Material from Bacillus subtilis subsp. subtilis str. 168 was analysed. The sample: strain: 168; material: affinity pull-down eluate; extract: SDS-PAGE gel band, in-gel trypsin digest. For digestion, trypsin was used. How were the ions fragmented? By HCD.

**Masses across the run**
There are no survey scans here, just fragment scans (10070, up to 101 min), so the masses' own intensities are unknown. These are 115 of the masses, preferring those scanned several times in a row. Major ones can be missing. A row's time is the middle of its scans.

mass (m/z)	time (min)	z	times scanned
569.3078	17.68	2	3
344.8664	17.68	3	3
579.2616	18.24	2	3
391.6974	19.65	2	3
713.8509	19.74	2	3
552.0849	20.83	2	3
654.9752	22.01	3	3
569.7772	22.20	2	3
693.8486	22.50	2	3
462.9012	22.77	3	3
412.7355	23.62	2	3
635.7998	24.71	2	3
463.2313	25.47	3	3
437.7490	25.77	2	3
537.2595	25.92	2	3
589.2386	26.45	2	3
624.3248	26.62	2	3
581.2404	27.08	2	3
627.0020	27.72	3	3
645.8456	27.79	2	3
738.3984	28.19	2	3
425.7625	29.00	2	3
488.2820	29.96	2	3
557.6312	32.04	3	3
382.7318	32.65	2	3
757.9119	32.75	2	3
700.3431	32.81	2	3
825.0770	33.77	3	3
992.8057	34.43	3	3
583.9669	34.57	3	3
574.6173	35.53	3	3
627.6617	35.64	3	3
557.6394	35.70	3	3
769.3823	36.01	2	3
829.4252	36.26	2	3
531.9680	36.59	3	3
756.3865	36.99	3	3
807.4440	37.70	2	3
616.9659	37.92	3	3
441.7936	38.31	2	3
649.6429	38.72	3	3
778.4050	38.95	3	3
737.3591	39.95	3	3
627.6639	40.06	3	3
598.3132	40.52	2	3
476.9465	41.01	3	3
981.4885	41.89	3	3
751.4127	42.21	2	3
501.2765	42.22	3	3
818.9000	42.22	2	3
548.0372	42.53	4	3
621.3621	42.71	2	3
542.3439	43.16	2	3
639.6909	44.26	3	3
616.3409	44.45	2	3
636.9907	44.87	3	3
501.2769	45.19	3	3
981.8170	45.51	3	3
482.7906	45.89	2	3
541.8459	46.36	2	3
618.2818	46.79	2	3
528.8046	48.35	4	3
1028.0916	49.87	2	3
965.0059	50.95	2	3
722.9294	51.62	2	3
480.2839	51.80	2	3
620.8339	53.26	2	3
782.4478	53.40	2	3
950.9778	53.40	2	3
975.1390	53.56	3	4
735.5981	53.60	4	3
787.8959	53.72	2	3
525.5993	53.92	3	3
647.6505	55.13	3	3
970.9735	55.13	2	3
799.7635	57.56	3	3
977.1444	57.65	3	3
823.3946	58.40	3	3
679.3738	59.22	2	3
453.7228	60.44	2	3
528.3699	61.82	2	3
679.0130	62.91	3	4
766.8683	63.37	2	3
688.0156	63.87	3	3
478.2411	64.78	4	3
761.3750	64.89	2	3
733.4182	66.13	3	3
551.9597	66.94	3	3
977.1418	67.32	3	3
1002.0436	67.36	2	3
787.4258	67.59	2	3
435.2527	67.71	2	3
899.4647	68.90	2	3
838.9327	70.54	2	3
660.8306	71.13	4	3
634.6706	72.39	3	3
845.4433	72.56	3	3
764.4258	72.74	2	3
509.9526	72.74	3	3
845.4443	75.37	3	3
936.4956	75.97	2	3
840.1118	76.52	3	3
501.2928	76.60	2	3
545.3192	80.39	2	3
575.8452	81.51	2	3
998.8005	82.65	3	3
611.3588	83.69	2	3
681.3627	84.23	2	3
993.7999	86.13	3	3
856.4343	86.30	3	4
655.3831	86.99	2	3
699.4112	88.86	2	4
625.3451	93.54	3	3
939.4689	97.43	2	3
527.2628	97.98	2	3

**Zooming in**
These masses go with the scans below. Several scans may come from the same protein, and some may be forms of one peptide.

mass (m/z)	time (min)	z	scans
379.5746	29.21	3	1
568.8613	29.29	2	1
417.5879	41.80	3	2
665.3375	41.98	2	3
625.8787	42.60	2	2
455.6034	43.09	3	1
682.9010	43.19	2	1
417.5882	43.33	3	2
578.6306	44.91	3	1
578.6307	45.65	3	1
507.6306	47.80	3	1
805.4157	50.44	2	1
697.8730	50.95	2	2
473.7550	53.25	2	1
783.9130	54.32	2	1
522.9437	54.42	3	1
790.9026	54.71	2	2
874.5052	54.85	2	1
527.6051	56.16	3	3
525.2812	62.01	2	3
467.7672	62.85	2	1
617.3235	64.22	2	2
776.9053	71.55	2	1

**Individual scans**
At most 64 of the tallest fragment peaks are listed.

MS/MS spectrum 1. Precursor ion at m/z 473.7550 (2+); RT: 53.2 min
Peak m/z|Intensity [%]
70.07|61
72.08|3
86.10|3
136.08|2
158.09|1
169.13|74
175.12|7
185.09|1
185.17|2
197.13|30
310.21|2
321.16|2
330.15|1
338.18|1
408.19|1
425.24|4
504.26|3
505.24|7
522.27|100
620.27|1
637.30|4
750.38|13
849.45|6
ID: PVLDPSYR
Reliability: 0.99
Alternatives: nothing close
From: Cyclic di-AMP receptor B (darB, O31698)
Explained peaks:
- 70.07: imm P
- 72.08: imm V
- 86.10: imm L/I
- 136.08: imm Y
- 158.09: y1-NH3
- 169.13: a2
- 175.12: y1
- 185.09: int PS
- 197.13: b2
- 310.21: b3
- 321.16: y2-NH3
- 338.18: y2
- 408.19: y3-NH3
- 425.24: b4
- 504.26: y4-H2O
- 505.24: y4-NH3
- 522.27: y4
- 620.27: y5-NH3
- 637.30: y5
- 750.38: y6
- 849.45: y7

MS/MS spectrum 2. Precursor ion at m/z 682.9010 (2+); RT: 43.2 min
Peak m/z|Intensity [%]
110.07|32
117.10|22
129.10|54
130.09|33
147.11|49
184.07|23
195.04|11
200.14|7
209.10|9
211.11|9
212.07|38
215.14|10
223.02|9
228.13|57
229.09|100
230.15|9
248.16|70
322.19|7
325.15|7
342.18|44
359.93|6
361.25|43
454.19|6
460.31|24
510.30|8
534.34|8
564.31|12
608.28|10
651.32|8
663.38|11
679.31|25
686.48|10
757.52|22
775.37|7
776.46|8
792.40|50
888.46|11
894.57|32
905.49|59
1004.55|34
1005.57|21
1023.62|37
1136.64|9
ID: NNLEHALLVLTK
Reliability: 0.99
Alternatives: nothing close
From: Cyclic di-AMP receptor B (darB, O31698)
Explained peaks:
- 110.07: imm H
- 129.10: y1-H2O
- 130.09: y1-NH3
- 147.11: y1
- 200.14: int NL-CO
- 209.10: int HA
- 212.07: b2-NH3
- 215.14: int LT
- 228.13: int NL
- 229.09: b2
- 230.15: y2-H2O
- 248.16: y2
- 322.19: int HAL
- 325.15: b3-NH3
- 342.18: b3
- 361.25: y3
- 454.19: b4-NH3
- 460.31: y4
- 608.28: b5
- 651.32: a6
- 679.31: b6
- 686.48: y6
- 757.52: y7
- 775.37: b7-NH3
- 792.40: b7
- 888.46: b8-NH3
- 894.57: y8
- 905.49: b8
- 1004.55: b9
- 1023.62: y9

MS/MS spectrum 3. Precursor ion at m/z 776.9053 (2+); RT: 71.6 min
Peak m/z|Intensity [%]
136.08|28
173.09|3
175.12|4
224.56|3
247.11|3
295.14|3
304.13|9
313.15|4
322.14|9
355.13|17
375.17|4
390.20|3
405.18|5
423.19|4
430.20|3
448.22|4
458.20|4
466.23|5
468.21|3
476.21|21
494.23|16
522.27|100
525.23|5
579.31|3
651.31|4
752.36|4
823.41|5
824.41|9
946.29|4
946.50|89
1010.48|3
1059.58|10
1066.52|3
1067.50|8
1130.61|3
ID: TGYTAIPVLDPSYR
Reliability: 0.90
Alternatives: nothing close
From: Cyclic di-AMP receptor B (darB, O31698)
Explained peaks:
- 136.08: imm Y
- 173.09: int TA
- 175.12: y1
- 304.13: b3-H2O
- 322.14: b3
- 405.18: b4-H2O
- 423.19: b4
- 476.21: b5-H2O
- 494.23: b5
- 522.27: y4
- 946.50: y8
- 1059.58: y9
- 1130.61: y10

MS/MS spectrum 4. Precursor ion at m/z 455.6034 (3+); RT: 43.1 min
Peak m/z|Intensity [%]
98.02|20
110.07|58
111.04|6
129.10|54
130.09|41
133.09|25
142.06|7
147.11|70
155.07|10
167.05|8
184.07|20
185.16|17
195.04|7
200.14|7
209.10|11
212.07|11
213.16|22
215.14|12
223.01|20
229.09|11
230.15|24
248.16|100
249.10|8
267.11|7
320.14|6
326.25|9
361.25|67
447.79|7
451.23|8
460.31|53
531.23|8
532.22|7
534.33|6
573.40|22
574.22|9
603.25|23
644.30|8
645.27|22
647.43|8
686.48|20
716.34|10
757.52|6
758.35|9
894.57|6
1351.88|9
The same neutral mass as scan 2, at another charge and at about the same time. Recurring here: that scan's b2, y1, y2, y3, y4, y6, y7 and y8.
ID: NNLEHALLVLTK
Reliability: 0.99
Alternatives: nothing close
From: Cyclic di-AMP receptor B (darB, O31698)
Explained peaks:
- 110.07: imm H
- 129.10: y1-H2O
- 130.09: y1-NH3
- 147.11: y1
- 185.16: int LV-CO
- 209.10: int HA
- 212.07: b2-NH3
- 213.16: int LV
- 215.14: int LT
- 229.09: b2
- 230.15: y2-H2O
- 248.16: y2
- 249.10: int EH-H2O
- 267.11: int EH
- 326.25: int LLV
- 361.25: y3
- 447.79: y8 2+
- 451.23: int LEHA
- 460.31: y4
- 573.40: y5
- 686.48: y6
- 757.52: y7
- 894.57: y8

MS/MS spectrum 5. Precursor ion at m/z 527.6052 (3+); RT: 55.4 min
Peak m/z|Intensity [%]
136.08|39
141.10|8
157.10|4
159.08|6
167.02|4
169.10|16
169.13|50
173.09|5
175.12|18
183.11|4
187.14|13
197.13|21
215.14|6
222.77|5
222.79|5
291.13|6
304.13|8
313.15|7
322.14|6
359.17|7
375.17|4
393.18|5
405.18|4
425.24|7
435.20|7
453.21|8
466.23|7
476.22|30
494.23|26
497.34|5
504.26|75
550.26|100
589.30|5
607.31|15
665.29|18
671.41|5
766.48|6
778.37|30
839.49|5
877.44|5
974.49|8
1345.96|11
Against scan 3, the neutral mass is about 28.00 Da heavier. The peaks in common include that scan's b3, b5 and y1. Moved by the same mass: scan 3's y4 to 550.26, y8 to 974.49.
ID: TGYTAIPVLDPS(fo)YR
Reliability: 0.85
Alternatives: nothing close
From: Cyclic di-AMP receptor B (darB, O31698)
Explained peaks:
- 136.08: imm Y
- 159.08: b2
- 169.13: int PV-CO
- 173.09: int TA
- 175.12: y1
- 197.13: int PV
- 304.13: b3-H2O
- 322.14: b3
- 393.18: int GYTA
- 405.18: b4-H2O
- 425.24: int PVLD
- 435.20: y3-H2O
- 453.21: y3
- 466.23: a5
- 476.22: b5-H2O
- 494.23: b5
- 550.26: y4
- 589.30: b6-H2O
- 607.31: b6
- 665.29: y5
- 778.37: y6
- 877.44: y7
- 974.49: y8

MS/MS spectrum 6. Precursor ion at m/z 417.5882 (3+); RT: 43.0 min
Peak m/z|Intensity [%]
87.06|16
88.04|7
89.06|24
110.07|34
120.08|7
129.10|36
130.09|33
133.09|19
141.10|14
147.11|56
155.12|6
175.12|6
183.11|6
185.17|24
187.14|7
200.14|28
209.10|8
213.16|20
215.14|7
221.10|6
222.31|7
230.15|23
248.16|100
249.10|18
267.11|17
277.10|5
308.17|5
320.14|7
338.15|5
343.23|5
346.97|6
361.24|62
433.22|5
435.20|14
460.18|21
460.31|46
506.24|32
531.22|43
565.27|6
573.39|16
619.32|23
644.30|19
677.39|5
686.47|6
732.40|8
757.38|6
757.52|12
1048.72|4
Relative to scan 2, this peptide measures about 114.04 Da lighter. Recurring here: scan 2's y1, y2, y3, y4, y6 and y7. Shifted by that mass: that scan's b6 to 565.27 (b5 here).
ID: NLEHALLVLTK
Reliability: 0.99
Alternatives: nothing close
From: Cyclic di-AMP receptor B (darB, O31698)
Explained peaks:
- 87.06: a1
- 110.07: imm H
- 129.10: y1-H2O
- 130.09: y1-NH3
- 147.11: y1
- 185.17: int LV-CO
- 187.14: int LT-CO
- 200.14: a2
- 209.10: int HA
- 213.16: int LV
- 215.14: int LT
- 230.15: y2-H2O
- 248.16: y2
- 249.10: int EH-H2O
- 267.11: int EH
- 320.14: int EHA-H2O
- 338.15: int EHA
- 343.23: y3-H2O
- 361.24: y3
- 460.31: y4
- 565.27: b5
- 573.39: y5
- 686.47: y6
- 757.52: y7

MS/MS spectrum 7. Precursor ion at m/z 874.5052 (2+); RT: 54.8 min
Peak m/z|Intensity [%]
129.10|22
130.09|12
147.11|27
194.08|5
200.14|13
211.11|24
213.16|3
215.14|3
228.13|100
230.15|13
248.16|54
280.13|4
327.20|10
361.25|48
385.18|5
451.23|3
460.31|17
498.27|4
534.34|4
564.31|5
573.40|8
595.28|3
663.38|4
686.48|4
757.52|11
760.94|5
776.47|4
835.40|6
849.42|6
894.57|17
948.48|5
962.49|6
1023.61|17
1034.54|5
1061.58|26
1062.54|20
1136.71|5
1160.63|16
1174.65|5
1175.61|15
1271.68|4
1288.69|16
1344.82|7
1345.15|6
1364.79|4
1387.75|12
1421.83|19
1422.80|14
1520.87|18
Against scan 4, the neutral mass is about 383.21 Da heavier. The peaks in common include scan 4's y1, y2, y3, y4, y5, y6, y7 and y8.
ID: VQVGNNLEHALLVLTK
Reliability: 0.99
Alternatives: nothing close
From: Cyclic di-AMP receptor B (darB, O31698)
Explained peaks:
- 129.10: y1-H2O
- 130.09: y1-NH3
- 147.11: y1
- 200.14: a2
- 211.11: b2-NH3
- 213.16: int LV
- 215.14: int LT
- 228.13: b2
- 230.15: y2-H2O
- 248.16: y2
- 327.20: b3
- 361.25: y3
- 385.18: int VGNN
- 451.23: int LEHA
- 460.31: y4
- 498.27: b5
- 573.40: y5
- 595.28: b6-NH3
- 686.48: y6
- 757.52: y7
- 760.94: y14 2+
- 894.57: y8
- 1023.61: y9
- 1034.54: a10
- 1062.54: b10
- 1136.71: y10
- 1175.61: b11
- 1271.68: b12-NH3
- 1288.69: b12
- 1364.79: y12
- 1387.75: b13
- 1421.83: y13
- 1520.87: y14

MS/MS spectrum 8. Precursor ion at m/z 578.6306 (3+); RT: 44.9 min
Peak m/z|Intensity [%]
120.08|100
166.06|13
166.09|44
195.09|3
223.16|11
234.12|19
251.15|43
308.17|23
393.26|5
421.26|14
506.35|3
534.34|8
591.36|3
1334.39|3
ID: LHGLIGTNM(ox)IMNSIFG
Reliability: 0.55
Alternatives: LHGLIGTNMIM(ox)NSIFG 0.30
Too few site-determining ions to place the modification firmly.
From: Cyclic di-AMP receptor B (darB, O31698)
Explained peaks, taking the likeliest candidate:
- 120.08: imm F
- 195.09: int HG
- 223.16: a2
- 251.15: b2
- 308.17: b3
- 393.26: a4
- 421.26: b4
- 506.35: a5
- 534.34: b5
- 591.36: b6

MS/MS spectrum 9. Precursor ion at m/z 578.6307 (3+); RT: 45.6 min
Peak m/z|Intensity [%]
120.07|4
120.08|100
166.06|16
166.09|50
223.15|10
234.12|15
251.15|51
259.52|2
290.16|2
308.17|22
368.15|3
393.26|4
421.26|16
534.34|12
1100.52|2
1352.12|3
ID: LHGLIGTNM(ox)IMNSIFG
Reliability: 0.50
Alternatives: LHGLIGTNMIM(ox)NSIFG 0.30
Too few site-determining ions to place the modification firmly.
From: Cyclic di-AMP receptor B (darB, O31698), if the peptide is right
Explained peaks, taking the likeliest candidate:
- 120.08: imm F
- 223.15: a2
- 251.15: b2
- 290.16: b3-H2O
- 308.17: b3
- 393.26: a4
- 421.26: b4
- 534.34: b5

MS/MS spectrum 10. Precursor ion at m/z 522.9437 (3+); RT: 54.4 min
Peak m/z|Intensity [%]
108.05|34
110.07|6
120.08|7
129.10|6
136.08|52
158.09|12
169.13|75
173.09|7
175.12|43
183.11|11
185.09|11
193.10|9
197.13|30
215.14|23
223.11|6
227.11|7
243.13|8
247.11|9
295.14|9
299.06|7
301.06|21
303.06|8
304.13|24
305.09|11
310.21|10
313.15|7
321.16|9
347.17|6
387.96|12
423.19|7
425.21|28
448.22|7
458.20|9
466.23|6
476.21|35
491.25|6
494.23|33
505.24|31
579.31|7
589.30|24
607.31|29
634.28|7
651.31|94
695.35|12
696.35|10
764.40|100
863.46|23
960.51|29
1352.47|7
ID: no confident match

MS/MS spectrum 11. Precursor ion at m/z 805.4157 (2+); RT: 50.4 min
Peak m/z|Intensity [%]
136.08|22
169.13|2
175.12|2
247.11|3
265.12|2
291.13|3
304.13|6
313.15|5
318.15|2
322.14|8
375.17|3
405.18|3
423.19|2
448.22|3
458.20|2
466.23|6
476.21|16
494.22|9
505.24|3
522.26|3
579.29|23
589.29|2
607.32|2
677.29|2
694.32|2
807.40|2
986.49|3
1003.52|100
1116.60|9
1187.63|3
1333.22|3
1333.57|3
Against scan 3, this peptide measures about 57.02 Da heavier. Shared peaks include scan 3's b3, b4, b5, y1 and y4. Shifted by that mass: that scan's y8 to 1003.52, y9 to 1116.60, y10 to 1187.63.
ID: TGYTAIPVLD(cam)PSYR
Reliability: 0.70
Alternatives: nothing close
From: Cyclic di-AMP receptor B (darB, O31698), if the peptide is right
Explained peaks:
- 136.08: imm Y
- 175.12: y1
- 304.13: b3-H2O
- 322.14: b3
- 405.18: b4-H2O
- 423.19: b4
- 466.23: a5
- 476.21: b5-H2O
- 494.22: b5
- 505.24: y4-NH3
- 522.26: y4
- 589.29: b6-H2O
- 607.32: b6
- 677.29: y5-NH3
- 694.32: y5
- 807.40: y6
- 986.49: y8-NH3
- 1003.52: y8
- 1116.60: y9
- 1187.63: y10

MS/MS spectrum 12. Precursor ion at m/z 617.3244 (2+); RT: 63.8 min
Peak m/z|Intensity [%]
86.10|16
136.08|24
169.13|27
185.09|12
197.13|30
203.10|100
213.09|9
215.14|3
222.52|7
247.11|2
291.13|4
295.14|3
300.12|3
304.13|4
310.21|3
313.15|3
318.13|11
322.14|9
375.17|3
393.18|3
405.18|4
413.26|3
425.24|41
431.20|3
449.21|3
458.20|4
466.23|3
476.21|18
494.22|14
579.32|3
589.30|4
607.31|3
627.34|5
Compared with scan 3, the neutral mass is about 319.16 Da lighter. The peaks in common include that scan's b3 and b5. Shifted by that mass: scan 3's y4 to 203.10 (y2 here), y8 to 627.34 (y6 here).
ID: TGYTAIPVLDPS
Reliability: 0.90
Alternatives: nothing close
From: Cyclic di-AMP receptor B (darB, O31698)
Explained peaks:
- 86.10: imm L/I
- 136.08: imm Y
- 169.13: int PV-CO
- 185.09: y2-H2O
- 197.13: int PV
- 203.10: y2
- 213.09: int DP
- 300.12: y3-H2O
- 304.13: b3-H2O
- 310.21: int IPV
- 318.13: y3
- 322.14: b3
- 393.18: int GYTA
- 405.18: b4-H2O
- 425.24: int PVLD
- 466.23: a5
- 476.21: b5-H2O
- 494.22: b5
- 579.32: a6
- 589.30: b6-H2O
- 607.31: b6
- 627.34: y6

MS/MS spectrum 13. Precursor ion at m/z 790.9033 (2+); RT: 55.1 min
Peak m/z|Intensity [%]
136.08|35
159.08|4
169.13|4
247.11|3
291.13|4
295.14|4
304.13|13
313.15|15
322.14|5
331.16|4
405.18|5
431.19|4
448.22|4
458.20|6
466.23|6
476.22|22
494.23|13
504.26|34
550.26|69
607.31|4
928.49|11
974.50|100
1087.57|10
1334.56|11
ID: TGYTAIPVLDPS(fo)YR
Reliability: 0.35
Alternatives: nothing close
From: Cyclic di-AMP receptor B (darB, O31698), if the peptide is right
Explained peaks:
- 136.08: imm Y
- 159.08: b2
- 304.13: b3-H2O
- 322.14: b3
- 405.18: b4-H2O
- 466.23: a5
- 476.22: b5-H2O
- 494.23: b5
- 550.26: y4
- 607.31: b6
- 974.50: y8
- 1087.57: y9

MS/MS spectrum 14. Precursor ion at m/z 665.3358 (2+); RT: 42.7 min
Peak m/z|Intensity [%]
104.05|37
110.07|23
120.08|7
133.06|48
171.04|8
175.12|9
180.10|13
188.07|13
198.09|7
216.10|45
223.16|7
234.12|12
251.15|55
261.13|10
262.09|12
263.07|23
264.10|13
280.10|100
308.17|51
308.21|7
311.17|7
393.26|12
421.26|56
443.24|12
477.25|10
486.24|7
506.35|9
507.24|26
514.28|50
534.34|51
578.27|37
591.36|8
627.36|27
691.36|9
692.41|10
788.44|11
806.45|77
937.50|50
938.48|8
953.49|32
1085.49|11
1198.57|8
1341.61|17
ID: LHGLIGTNMIM(ox)N
Reliability: 0.95
Alternatives: nothing close
From: Cyclic di-AMP receptor B (darB, O31698)
Explained peaks:
- 104.05: imm M
- 110.07: imm H
- 133.06: y1
- 216.10: y2-CH4SO
- 223.16: a2
- 251.15: b2
- 261.13: int IM(ox)
- 262.09: y2-H2O
- 263.07: y2-NH3
- 280.10: y2
- 308.17: b3
- 393.26: a4
- 421.26: b4
- 506.35: a5
- 534.34: b5
- 591.36: b6
- 692.41: b7
- 788.44: b8-H2O
- 806.45: b8
- 937.50: b9
- 1198.57: y11-H2O

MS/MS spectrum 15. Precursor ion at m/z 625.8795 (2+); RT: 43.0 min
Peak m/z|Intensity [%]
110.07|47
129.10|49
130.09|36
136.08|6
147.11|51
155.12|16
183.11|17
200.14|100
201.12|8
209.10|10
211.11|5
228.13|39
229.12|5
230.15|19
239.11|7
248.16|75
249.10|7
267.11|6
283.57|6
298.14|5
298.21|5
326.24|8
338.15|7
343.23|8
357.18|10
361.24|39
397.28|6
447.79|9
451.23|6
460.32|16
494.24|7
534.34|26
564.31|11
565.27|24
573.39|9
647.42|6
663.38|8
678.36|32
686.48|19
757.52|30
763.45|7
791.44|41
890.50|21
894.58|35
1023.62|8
The same neutral mass as scan 6, at another charge and at about the same time. Recurring here: scan 6's b5, y1, y2, y3, y4, y5, y6 and y7.
ID: NLEHALLVLTK
Reliability: 0.99
Alternatives: nothing close
From: Cyclic di-AMP receptor B (darB, O31698)
Explained peaks:
- 110.07: imm H
- 129.10: y1-H2O
- 130.09: y1-NH3
- 147.11: y1
- 200.14: a2
- 209.10: int HA
- 211.11: b2-NH3
- 228.13: b2
- 230.15: y2-H2O
- 239.11: int EH-CO
- 248.16: y2
- 249.10: int EH-H2O
- 267.11: int EH
- 298.21: int ALL
- 326.24: int LLV
- 338.15: int EHA
- 343.23: y3-H2O
- 357.18: b3
- 361.24: y3
- 397.28: int ALLV
- 447.79: y8 2+
- 451.23: int LEHA
- 460.32: y4
- 494.24: b4
- 565.27: b5
- 573.39: y5
- 678.36: b6
- 686.48: y6
- 757.52: y7
- 763.45: a7
- 791.44: b7
- 890.50: b8
- 894.58: y8
- 1023.62: y9

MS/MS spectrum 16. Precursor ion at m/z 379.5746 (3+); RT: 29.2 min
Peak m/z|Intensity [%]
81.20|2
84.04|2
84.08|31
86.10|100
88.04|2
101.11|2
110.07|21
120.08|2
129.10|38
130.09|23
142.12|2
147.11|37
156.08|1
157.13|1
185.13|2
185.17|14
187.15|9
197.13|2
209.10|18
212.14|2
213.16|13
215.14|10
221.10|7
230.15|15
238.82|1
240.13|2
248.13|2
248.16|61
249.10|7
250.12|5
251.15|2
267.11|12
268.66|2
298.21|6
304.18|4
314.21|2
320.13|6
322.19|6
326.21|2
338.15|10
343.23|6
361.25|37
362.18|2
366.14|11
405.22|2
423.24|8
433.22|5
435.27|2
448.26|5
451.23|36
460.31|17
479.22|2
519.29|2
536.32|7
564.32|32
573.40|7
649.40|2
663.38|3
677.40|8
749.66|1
Against scan 6, this peptide measures about 114.04 Da lighter. Shared peaks include scan 6's y1, y2, y3, y4 and y5. Moved by the same mass: scan 6's b5 to 451.23 (b4 here).
ID: LEHALLVLTK
Reliability: 0.99
Alternatives: nothing close
From: Cyclic di-AMP receptor B (darB, O31698)
Explained peaks:
- 84.04: imm E-H2O
- 84.08: imm K-NH3
- 86.10: imm L/I
- 101.11: imm K
- 110.07: imm H
- 129.10: y1-H2O
- 130.09: y1-NH3
- 147.11: y1
- 157.13: int AL-CO
- 185.13: int AL
- 185.17: int LV-CO
- 209.10: int HA
- 213.16: int LV
- 215.14: a2
- 230.15: y2-H2O
- 248.16: y2
- 249.10: int EH-H2O
- 267.11: int EH
- 298.21: int ALL
- 314.21: int VLT
- 320.13: int EHA-H2O
- 322.19: int HAL
- 338.15: int EHA
- 343.23: y3-H2O
- 361.25: y3
- 362.18: b3-H2O
- 423.24: a4
- 433.22: b4-H2O
- 451.23: b4
- 460.31: y4
- 536.32: a5
- 564.32: b5
- 573.40: y5
- 649.40: a6
- 677.40: b6

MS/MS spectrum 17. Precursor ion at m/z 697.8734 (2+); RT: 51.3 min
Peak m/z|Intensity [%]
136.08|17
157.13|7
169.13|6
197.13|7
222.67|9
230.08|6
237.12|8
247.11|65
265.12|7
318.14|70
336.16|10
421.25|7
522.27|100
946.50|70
Against scan 3, the neutral mass is about 158.06 Da lighter. Recurring here: that scan's y4 and y8. Moved by the same mass: scan 3's b4 to 265.12 (b2 here), b5 to 336.16 (b3 here).
ID: YTAIPVLDPSYR
Reliability: 0.85
Alternatives: nothing close
From: Cyclic di-AMP receptor B (darB, O31698)
Explained peaks:
- 136.08: imm Y
- 169.13: int PV-CO
- 197.13: int PV
- 237.12: a2
- 247.11: b2-H2O
- 265.12: b2
- 318.14: b3-H2O
- 336.16: b3
- 522.27: y4
- 946.50: y8

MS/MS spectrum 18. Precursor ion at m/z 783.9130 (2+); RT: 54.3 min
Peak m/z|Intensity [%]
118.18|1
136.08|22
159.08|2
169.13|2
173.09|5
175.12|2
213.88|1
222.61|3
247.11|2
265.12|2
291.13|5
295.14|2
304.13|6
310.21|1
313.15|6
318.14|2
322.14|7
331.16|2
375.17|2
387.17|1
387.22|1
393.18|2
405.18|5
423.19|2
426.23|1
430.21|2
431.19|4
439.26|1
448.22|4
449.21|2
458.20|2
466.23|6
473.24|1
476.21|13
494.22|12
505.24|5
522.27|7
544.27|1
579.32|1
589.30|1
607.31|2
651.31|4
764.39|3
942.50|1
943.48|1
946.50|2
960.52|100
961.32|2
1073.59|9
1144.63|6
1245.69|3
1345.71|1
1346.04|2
ID: none found

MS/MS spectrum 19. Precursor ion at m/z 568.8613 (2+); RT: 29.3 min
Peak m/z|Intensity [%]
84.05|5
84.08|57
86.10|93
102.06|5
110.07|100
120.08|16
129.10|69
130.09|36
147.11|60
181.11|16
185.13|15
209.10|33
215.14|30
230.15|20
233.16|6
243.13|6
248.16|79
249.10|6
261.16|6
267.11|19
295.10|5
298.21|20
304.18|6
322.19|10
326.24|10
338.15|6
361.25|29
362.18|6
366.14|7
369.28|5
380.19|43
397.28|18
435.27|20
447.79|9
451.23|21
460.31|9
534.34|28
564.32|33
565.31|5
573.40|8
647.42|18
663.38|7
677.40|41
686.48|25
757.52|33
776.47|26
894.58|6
Same neutral mass as scan 16, in a different charge state and at about the same time. Shared peaks include that scan's b4, b5, b6, y1, y2, y3, y4 and y5.
ID: LEHALLVLTK
Reliability: 0.90
Alternatives: nothing close
From: Cyclic di-AMP receptor B (darB, O31698)
Explained peaks:
- 84.05: imm E-H2O
- 84.08: imm K-NH3
- 86.10: imm L/I
- 102.06: imm E
- 110.07: imm H
- 129.10: y1-H2O
- 130.09: y1-NH3
- 147.11: y1
- 181.11: int HA-CO
- 185.13: int AL
- 209.10: int HA
- 215.14: a2
- 230.15: y2-H2O
- 243.13: b2
- 248.16: y2
- 249.10: int EH-H2O
- 267.11: int EH
- 298.21: int ALL
- 322.19: int HAL
- 326.24: int LLV
- 338.15: int EHA
- 361.25: y3
- 362.18: b3-H2O
- 380.19: b3
- 397.28: int ALLV
- 435.27: int HALL
- 447.79: y8 2+
- 451.23: b4
- 460.31: y4
- 564.32: b5
- 573.40: y5
- 677.40: b6
- 686.48: y6
- 757.52: y7
- 776.47: b7
- 894.58: y8

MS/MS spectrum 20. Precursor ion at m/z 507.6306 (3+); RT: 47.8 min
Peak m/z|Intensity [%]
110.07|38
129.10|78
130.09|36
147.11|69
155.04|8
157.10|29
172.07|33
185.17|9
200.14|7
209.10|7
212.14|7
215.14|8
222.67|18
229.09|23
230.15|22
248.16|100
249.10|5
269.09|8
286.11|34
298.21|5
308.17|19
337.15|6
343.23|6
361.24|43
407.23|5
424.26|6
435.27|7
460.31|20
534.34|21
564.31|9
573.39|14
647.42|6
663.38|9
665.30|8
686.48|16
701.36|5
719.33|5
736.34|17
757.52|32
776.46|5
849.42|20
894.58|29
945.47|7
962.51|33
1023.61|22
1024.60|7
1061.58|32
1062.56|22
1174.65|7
Compared with scan 4, this peptide measures about 156.08 Da heavier. The peaks in common include scan 4's y1, y2, y3, y4, y5, y6, y7 and y8.
ID: VGNNLEHALLVLTK
Reliability: 0.99
Alternatives: nothing close
From: Cyclic di-AMP receptor B (darB, O31698)
Explained peaks:
- 110.07: imm H
- 129.10: a2
- 130.09: y1-NH3
- 147.11: y1
- 157.10: b2
- 172.07: int GN
- 209.10: int HA
- 215.14: int LT
- 229.09: int NN
- 230.15: y2-H2O
- 248.16: y2
- 286.11: int GNN
- 298.21: int ALL
- 343.23: y3-H2O
- 361.24: y3
- 435.27: int HALL
- 460.31: y4
- 573.39: y5
- 686.48: y6
- 757.52: y7
- 894.58: y8
- 1023.61: y9
- 1061.58: b10

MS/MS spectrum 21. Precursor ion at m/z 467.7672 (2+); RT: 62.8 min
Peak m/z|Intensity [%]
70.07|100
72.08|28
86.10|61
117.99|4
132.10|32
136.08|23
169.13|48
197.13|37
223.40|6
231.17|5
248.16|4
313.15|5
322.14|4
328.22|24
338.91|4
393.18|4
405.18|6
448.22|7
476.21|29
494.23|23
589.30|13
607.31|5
Relative to scan 12, this peptide measures about 299.11 Da lighter. Shared peaks include scan 12's b3, b5 and b6. Moved by the same mass: scan 12's y6 to 328.22 (y3 here).
ID: TGYTAIPVL
Reliability: 0.99
Alternatives: nothing close
From: Cyclic di-AMP receptor B (darB, O31698)
Explained peaks:
- 70.07: imm P
- 72.08: imm V
- 86.10: imm L/I
- 132.10: y1
- 136.08: imm Y
- 169.13: int PV-CO
- 197.13: int PV
- 231.17: y2
- 322.14: b3
- 328.22: y3
- 393.18: int GYTA
- 405.18: b4-H2O
- 476.21: b5-H2O
- 494.23: b5
- 589.30: b6-H2O
- 607.31: b6

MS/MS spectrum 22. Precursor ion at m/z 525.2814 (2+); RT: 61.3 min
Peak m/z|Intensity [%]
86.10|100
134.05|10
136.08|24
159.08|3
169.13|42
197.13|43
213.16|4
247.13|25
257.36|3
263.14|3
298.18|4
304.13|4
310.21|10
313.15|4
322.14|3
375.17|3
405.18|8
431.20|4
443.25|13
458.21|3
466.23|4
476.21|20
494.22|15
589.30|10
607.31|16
Compared with scan 21, this peptide measures about 115.03 Da heavier. Shared peaks include that scan's b3, b5 and b6. Shifted by that mass: scan 21's y1 to 247.13 (y2 here), y3 to 443.25 (y4 here).
ID: TGYTAIPVLD
Reliability: 0.99
Alternatives: nothing close
From: Cyclic di-AMP receptor B (darB, O31698)
Explained peaks:
- 86.10: imm L/I
- 134.05: y1
- 136.08: imm Y
- 159.08: b2
- 169.13: int PV-CO
- 197.13: int PV
- 213.16: int VL
- 247.13: y2
- 304.13: b3-H2O
- 310.21: int IPV
- 322.14: b3
- 405.18: b4-H2O
- 443.25: y4
- 466.23: a5
- 476.21: b5-H2O
- 494.22: b5
- 589.30: b6-H2O
- 607.31: b6

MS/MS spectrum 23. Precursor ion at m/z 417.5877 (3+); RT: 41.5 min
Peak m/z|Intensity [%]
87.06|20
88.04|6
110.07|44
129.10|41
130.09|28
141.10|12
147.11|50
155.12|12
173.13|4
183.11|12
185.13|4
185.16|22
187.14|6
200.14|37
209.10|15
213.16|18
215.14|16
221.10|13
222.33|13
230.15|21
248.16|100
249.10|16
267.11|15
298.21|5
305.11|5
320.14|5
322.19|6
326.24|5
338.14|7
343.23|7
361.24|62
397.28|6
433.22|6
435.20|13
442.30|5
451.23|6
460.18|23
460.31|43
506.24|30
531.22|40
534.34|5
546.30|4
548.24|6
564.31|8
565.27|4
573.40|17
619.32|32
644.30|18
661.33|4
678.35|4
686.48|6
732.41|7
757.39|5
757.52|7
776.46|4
The same precursor as scan 6, but 2 min earlier. Recurring here: that scan's b5, y1, y2, y3, y4, y5, y6 and y7.
ID: NLEHALLVLTK
Reliability: 0.99
Alternatives: nothing close
From: Cyclic di-AMP receptor B (darB, O31698)
Explained peaks:
- 87.06: a1
- 110.07: imm H
- 129.10: y1-H2O
- 130.09: y1-NH3
- 147.11: y1
- 185.13: int AL
- 185.16: int LV-CO
- 187.14: int LT-CO
- 200.14: a2
- 209.10: int HA
- 213.16: int LV
- 215.14: int LT
- 230.15: y2-H2O
- 248.16: y2
- 249.10: int EH-H2O
- 267.11: int EH
- 298.21: int ALL
- 320.14: int EHA-H2O
- 322.19: int HAL
- 326.24: int LLV
- 338.14: int EHA
- 343.23: y3-H2O
- 361.24: y3
- 397.28: int ALLV
- 442.30: y4-H2O
- 451.23: int LEHA
- 460.31: y4
- 548.24: b5-NH3
- 565.27: b5
- 573.40: y5
- 661.33: b6-NH3
- 678.35: b6
- 686.48: y6
- 757.52: y7

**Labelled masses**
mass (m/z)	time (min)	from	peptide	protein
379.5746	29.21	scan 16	LEHALLVLTK	darB
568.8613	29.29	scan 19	LEHALLVLTK	darB
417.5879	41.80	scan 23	NLEHALLVLTK	darB
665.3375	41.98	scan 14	LHGLIGTNMIM(ox)N	darB
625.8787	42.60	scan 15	NLEHALLVLTK	darB
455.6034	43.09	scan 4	NNLEHALLVLTK	darB
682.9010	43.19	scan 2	NNLEHALLVLTK	darB
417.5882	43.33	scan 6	NLEHALLVLTK	darB
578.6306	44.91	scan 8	LHGLIGTNM(ox)IMNSIFG (site uncertain)	darB
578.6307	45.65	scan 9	LHGLIGTNM(ox)IMNSIFG (uncertain)	darB, if the peptide is right
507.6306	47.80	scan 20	VGNNLEHALLVLTK	darB
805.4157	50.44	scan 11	TGYTAIPVLD(cam)PSYR (uncertain)	darB, if the peptide is right
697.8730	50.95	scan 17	YTAIPVLDPSYR	darB
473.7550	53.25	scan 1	PVLDPSYR	darB
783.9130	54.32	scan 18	unknown	-
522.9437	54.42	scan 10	unknown	-
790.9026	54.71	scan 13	TGYTAIPVLDPS(fo)YR (only a guess)	darB, if the peptide is right
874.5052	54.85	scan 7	VQVGNNLEHALLVLTK	darB
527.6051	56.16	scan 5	TGYTAIPVLDPS(fo)YR	darB
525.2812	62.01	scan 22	TGYTAIPVLD	darB
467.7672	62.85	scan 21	TGYTAIPVL	darB
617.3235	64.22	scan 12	TGYTAIPVLDPS	darB
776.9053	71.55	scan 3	TGYTAIPVLDPSYR	darB

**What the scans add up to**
- Scans 1, 2, 3, 4, 5, 6, 7, 8, 12, 14, 15, 16, 17, 19, 20, 21, 22 and 23: 13 peptides of Cyclic di-AMP receptor B (darB, O31698). These scans cover residues 27-72 of its 147 residues. Scans 9, 11 and 13 may belong here too.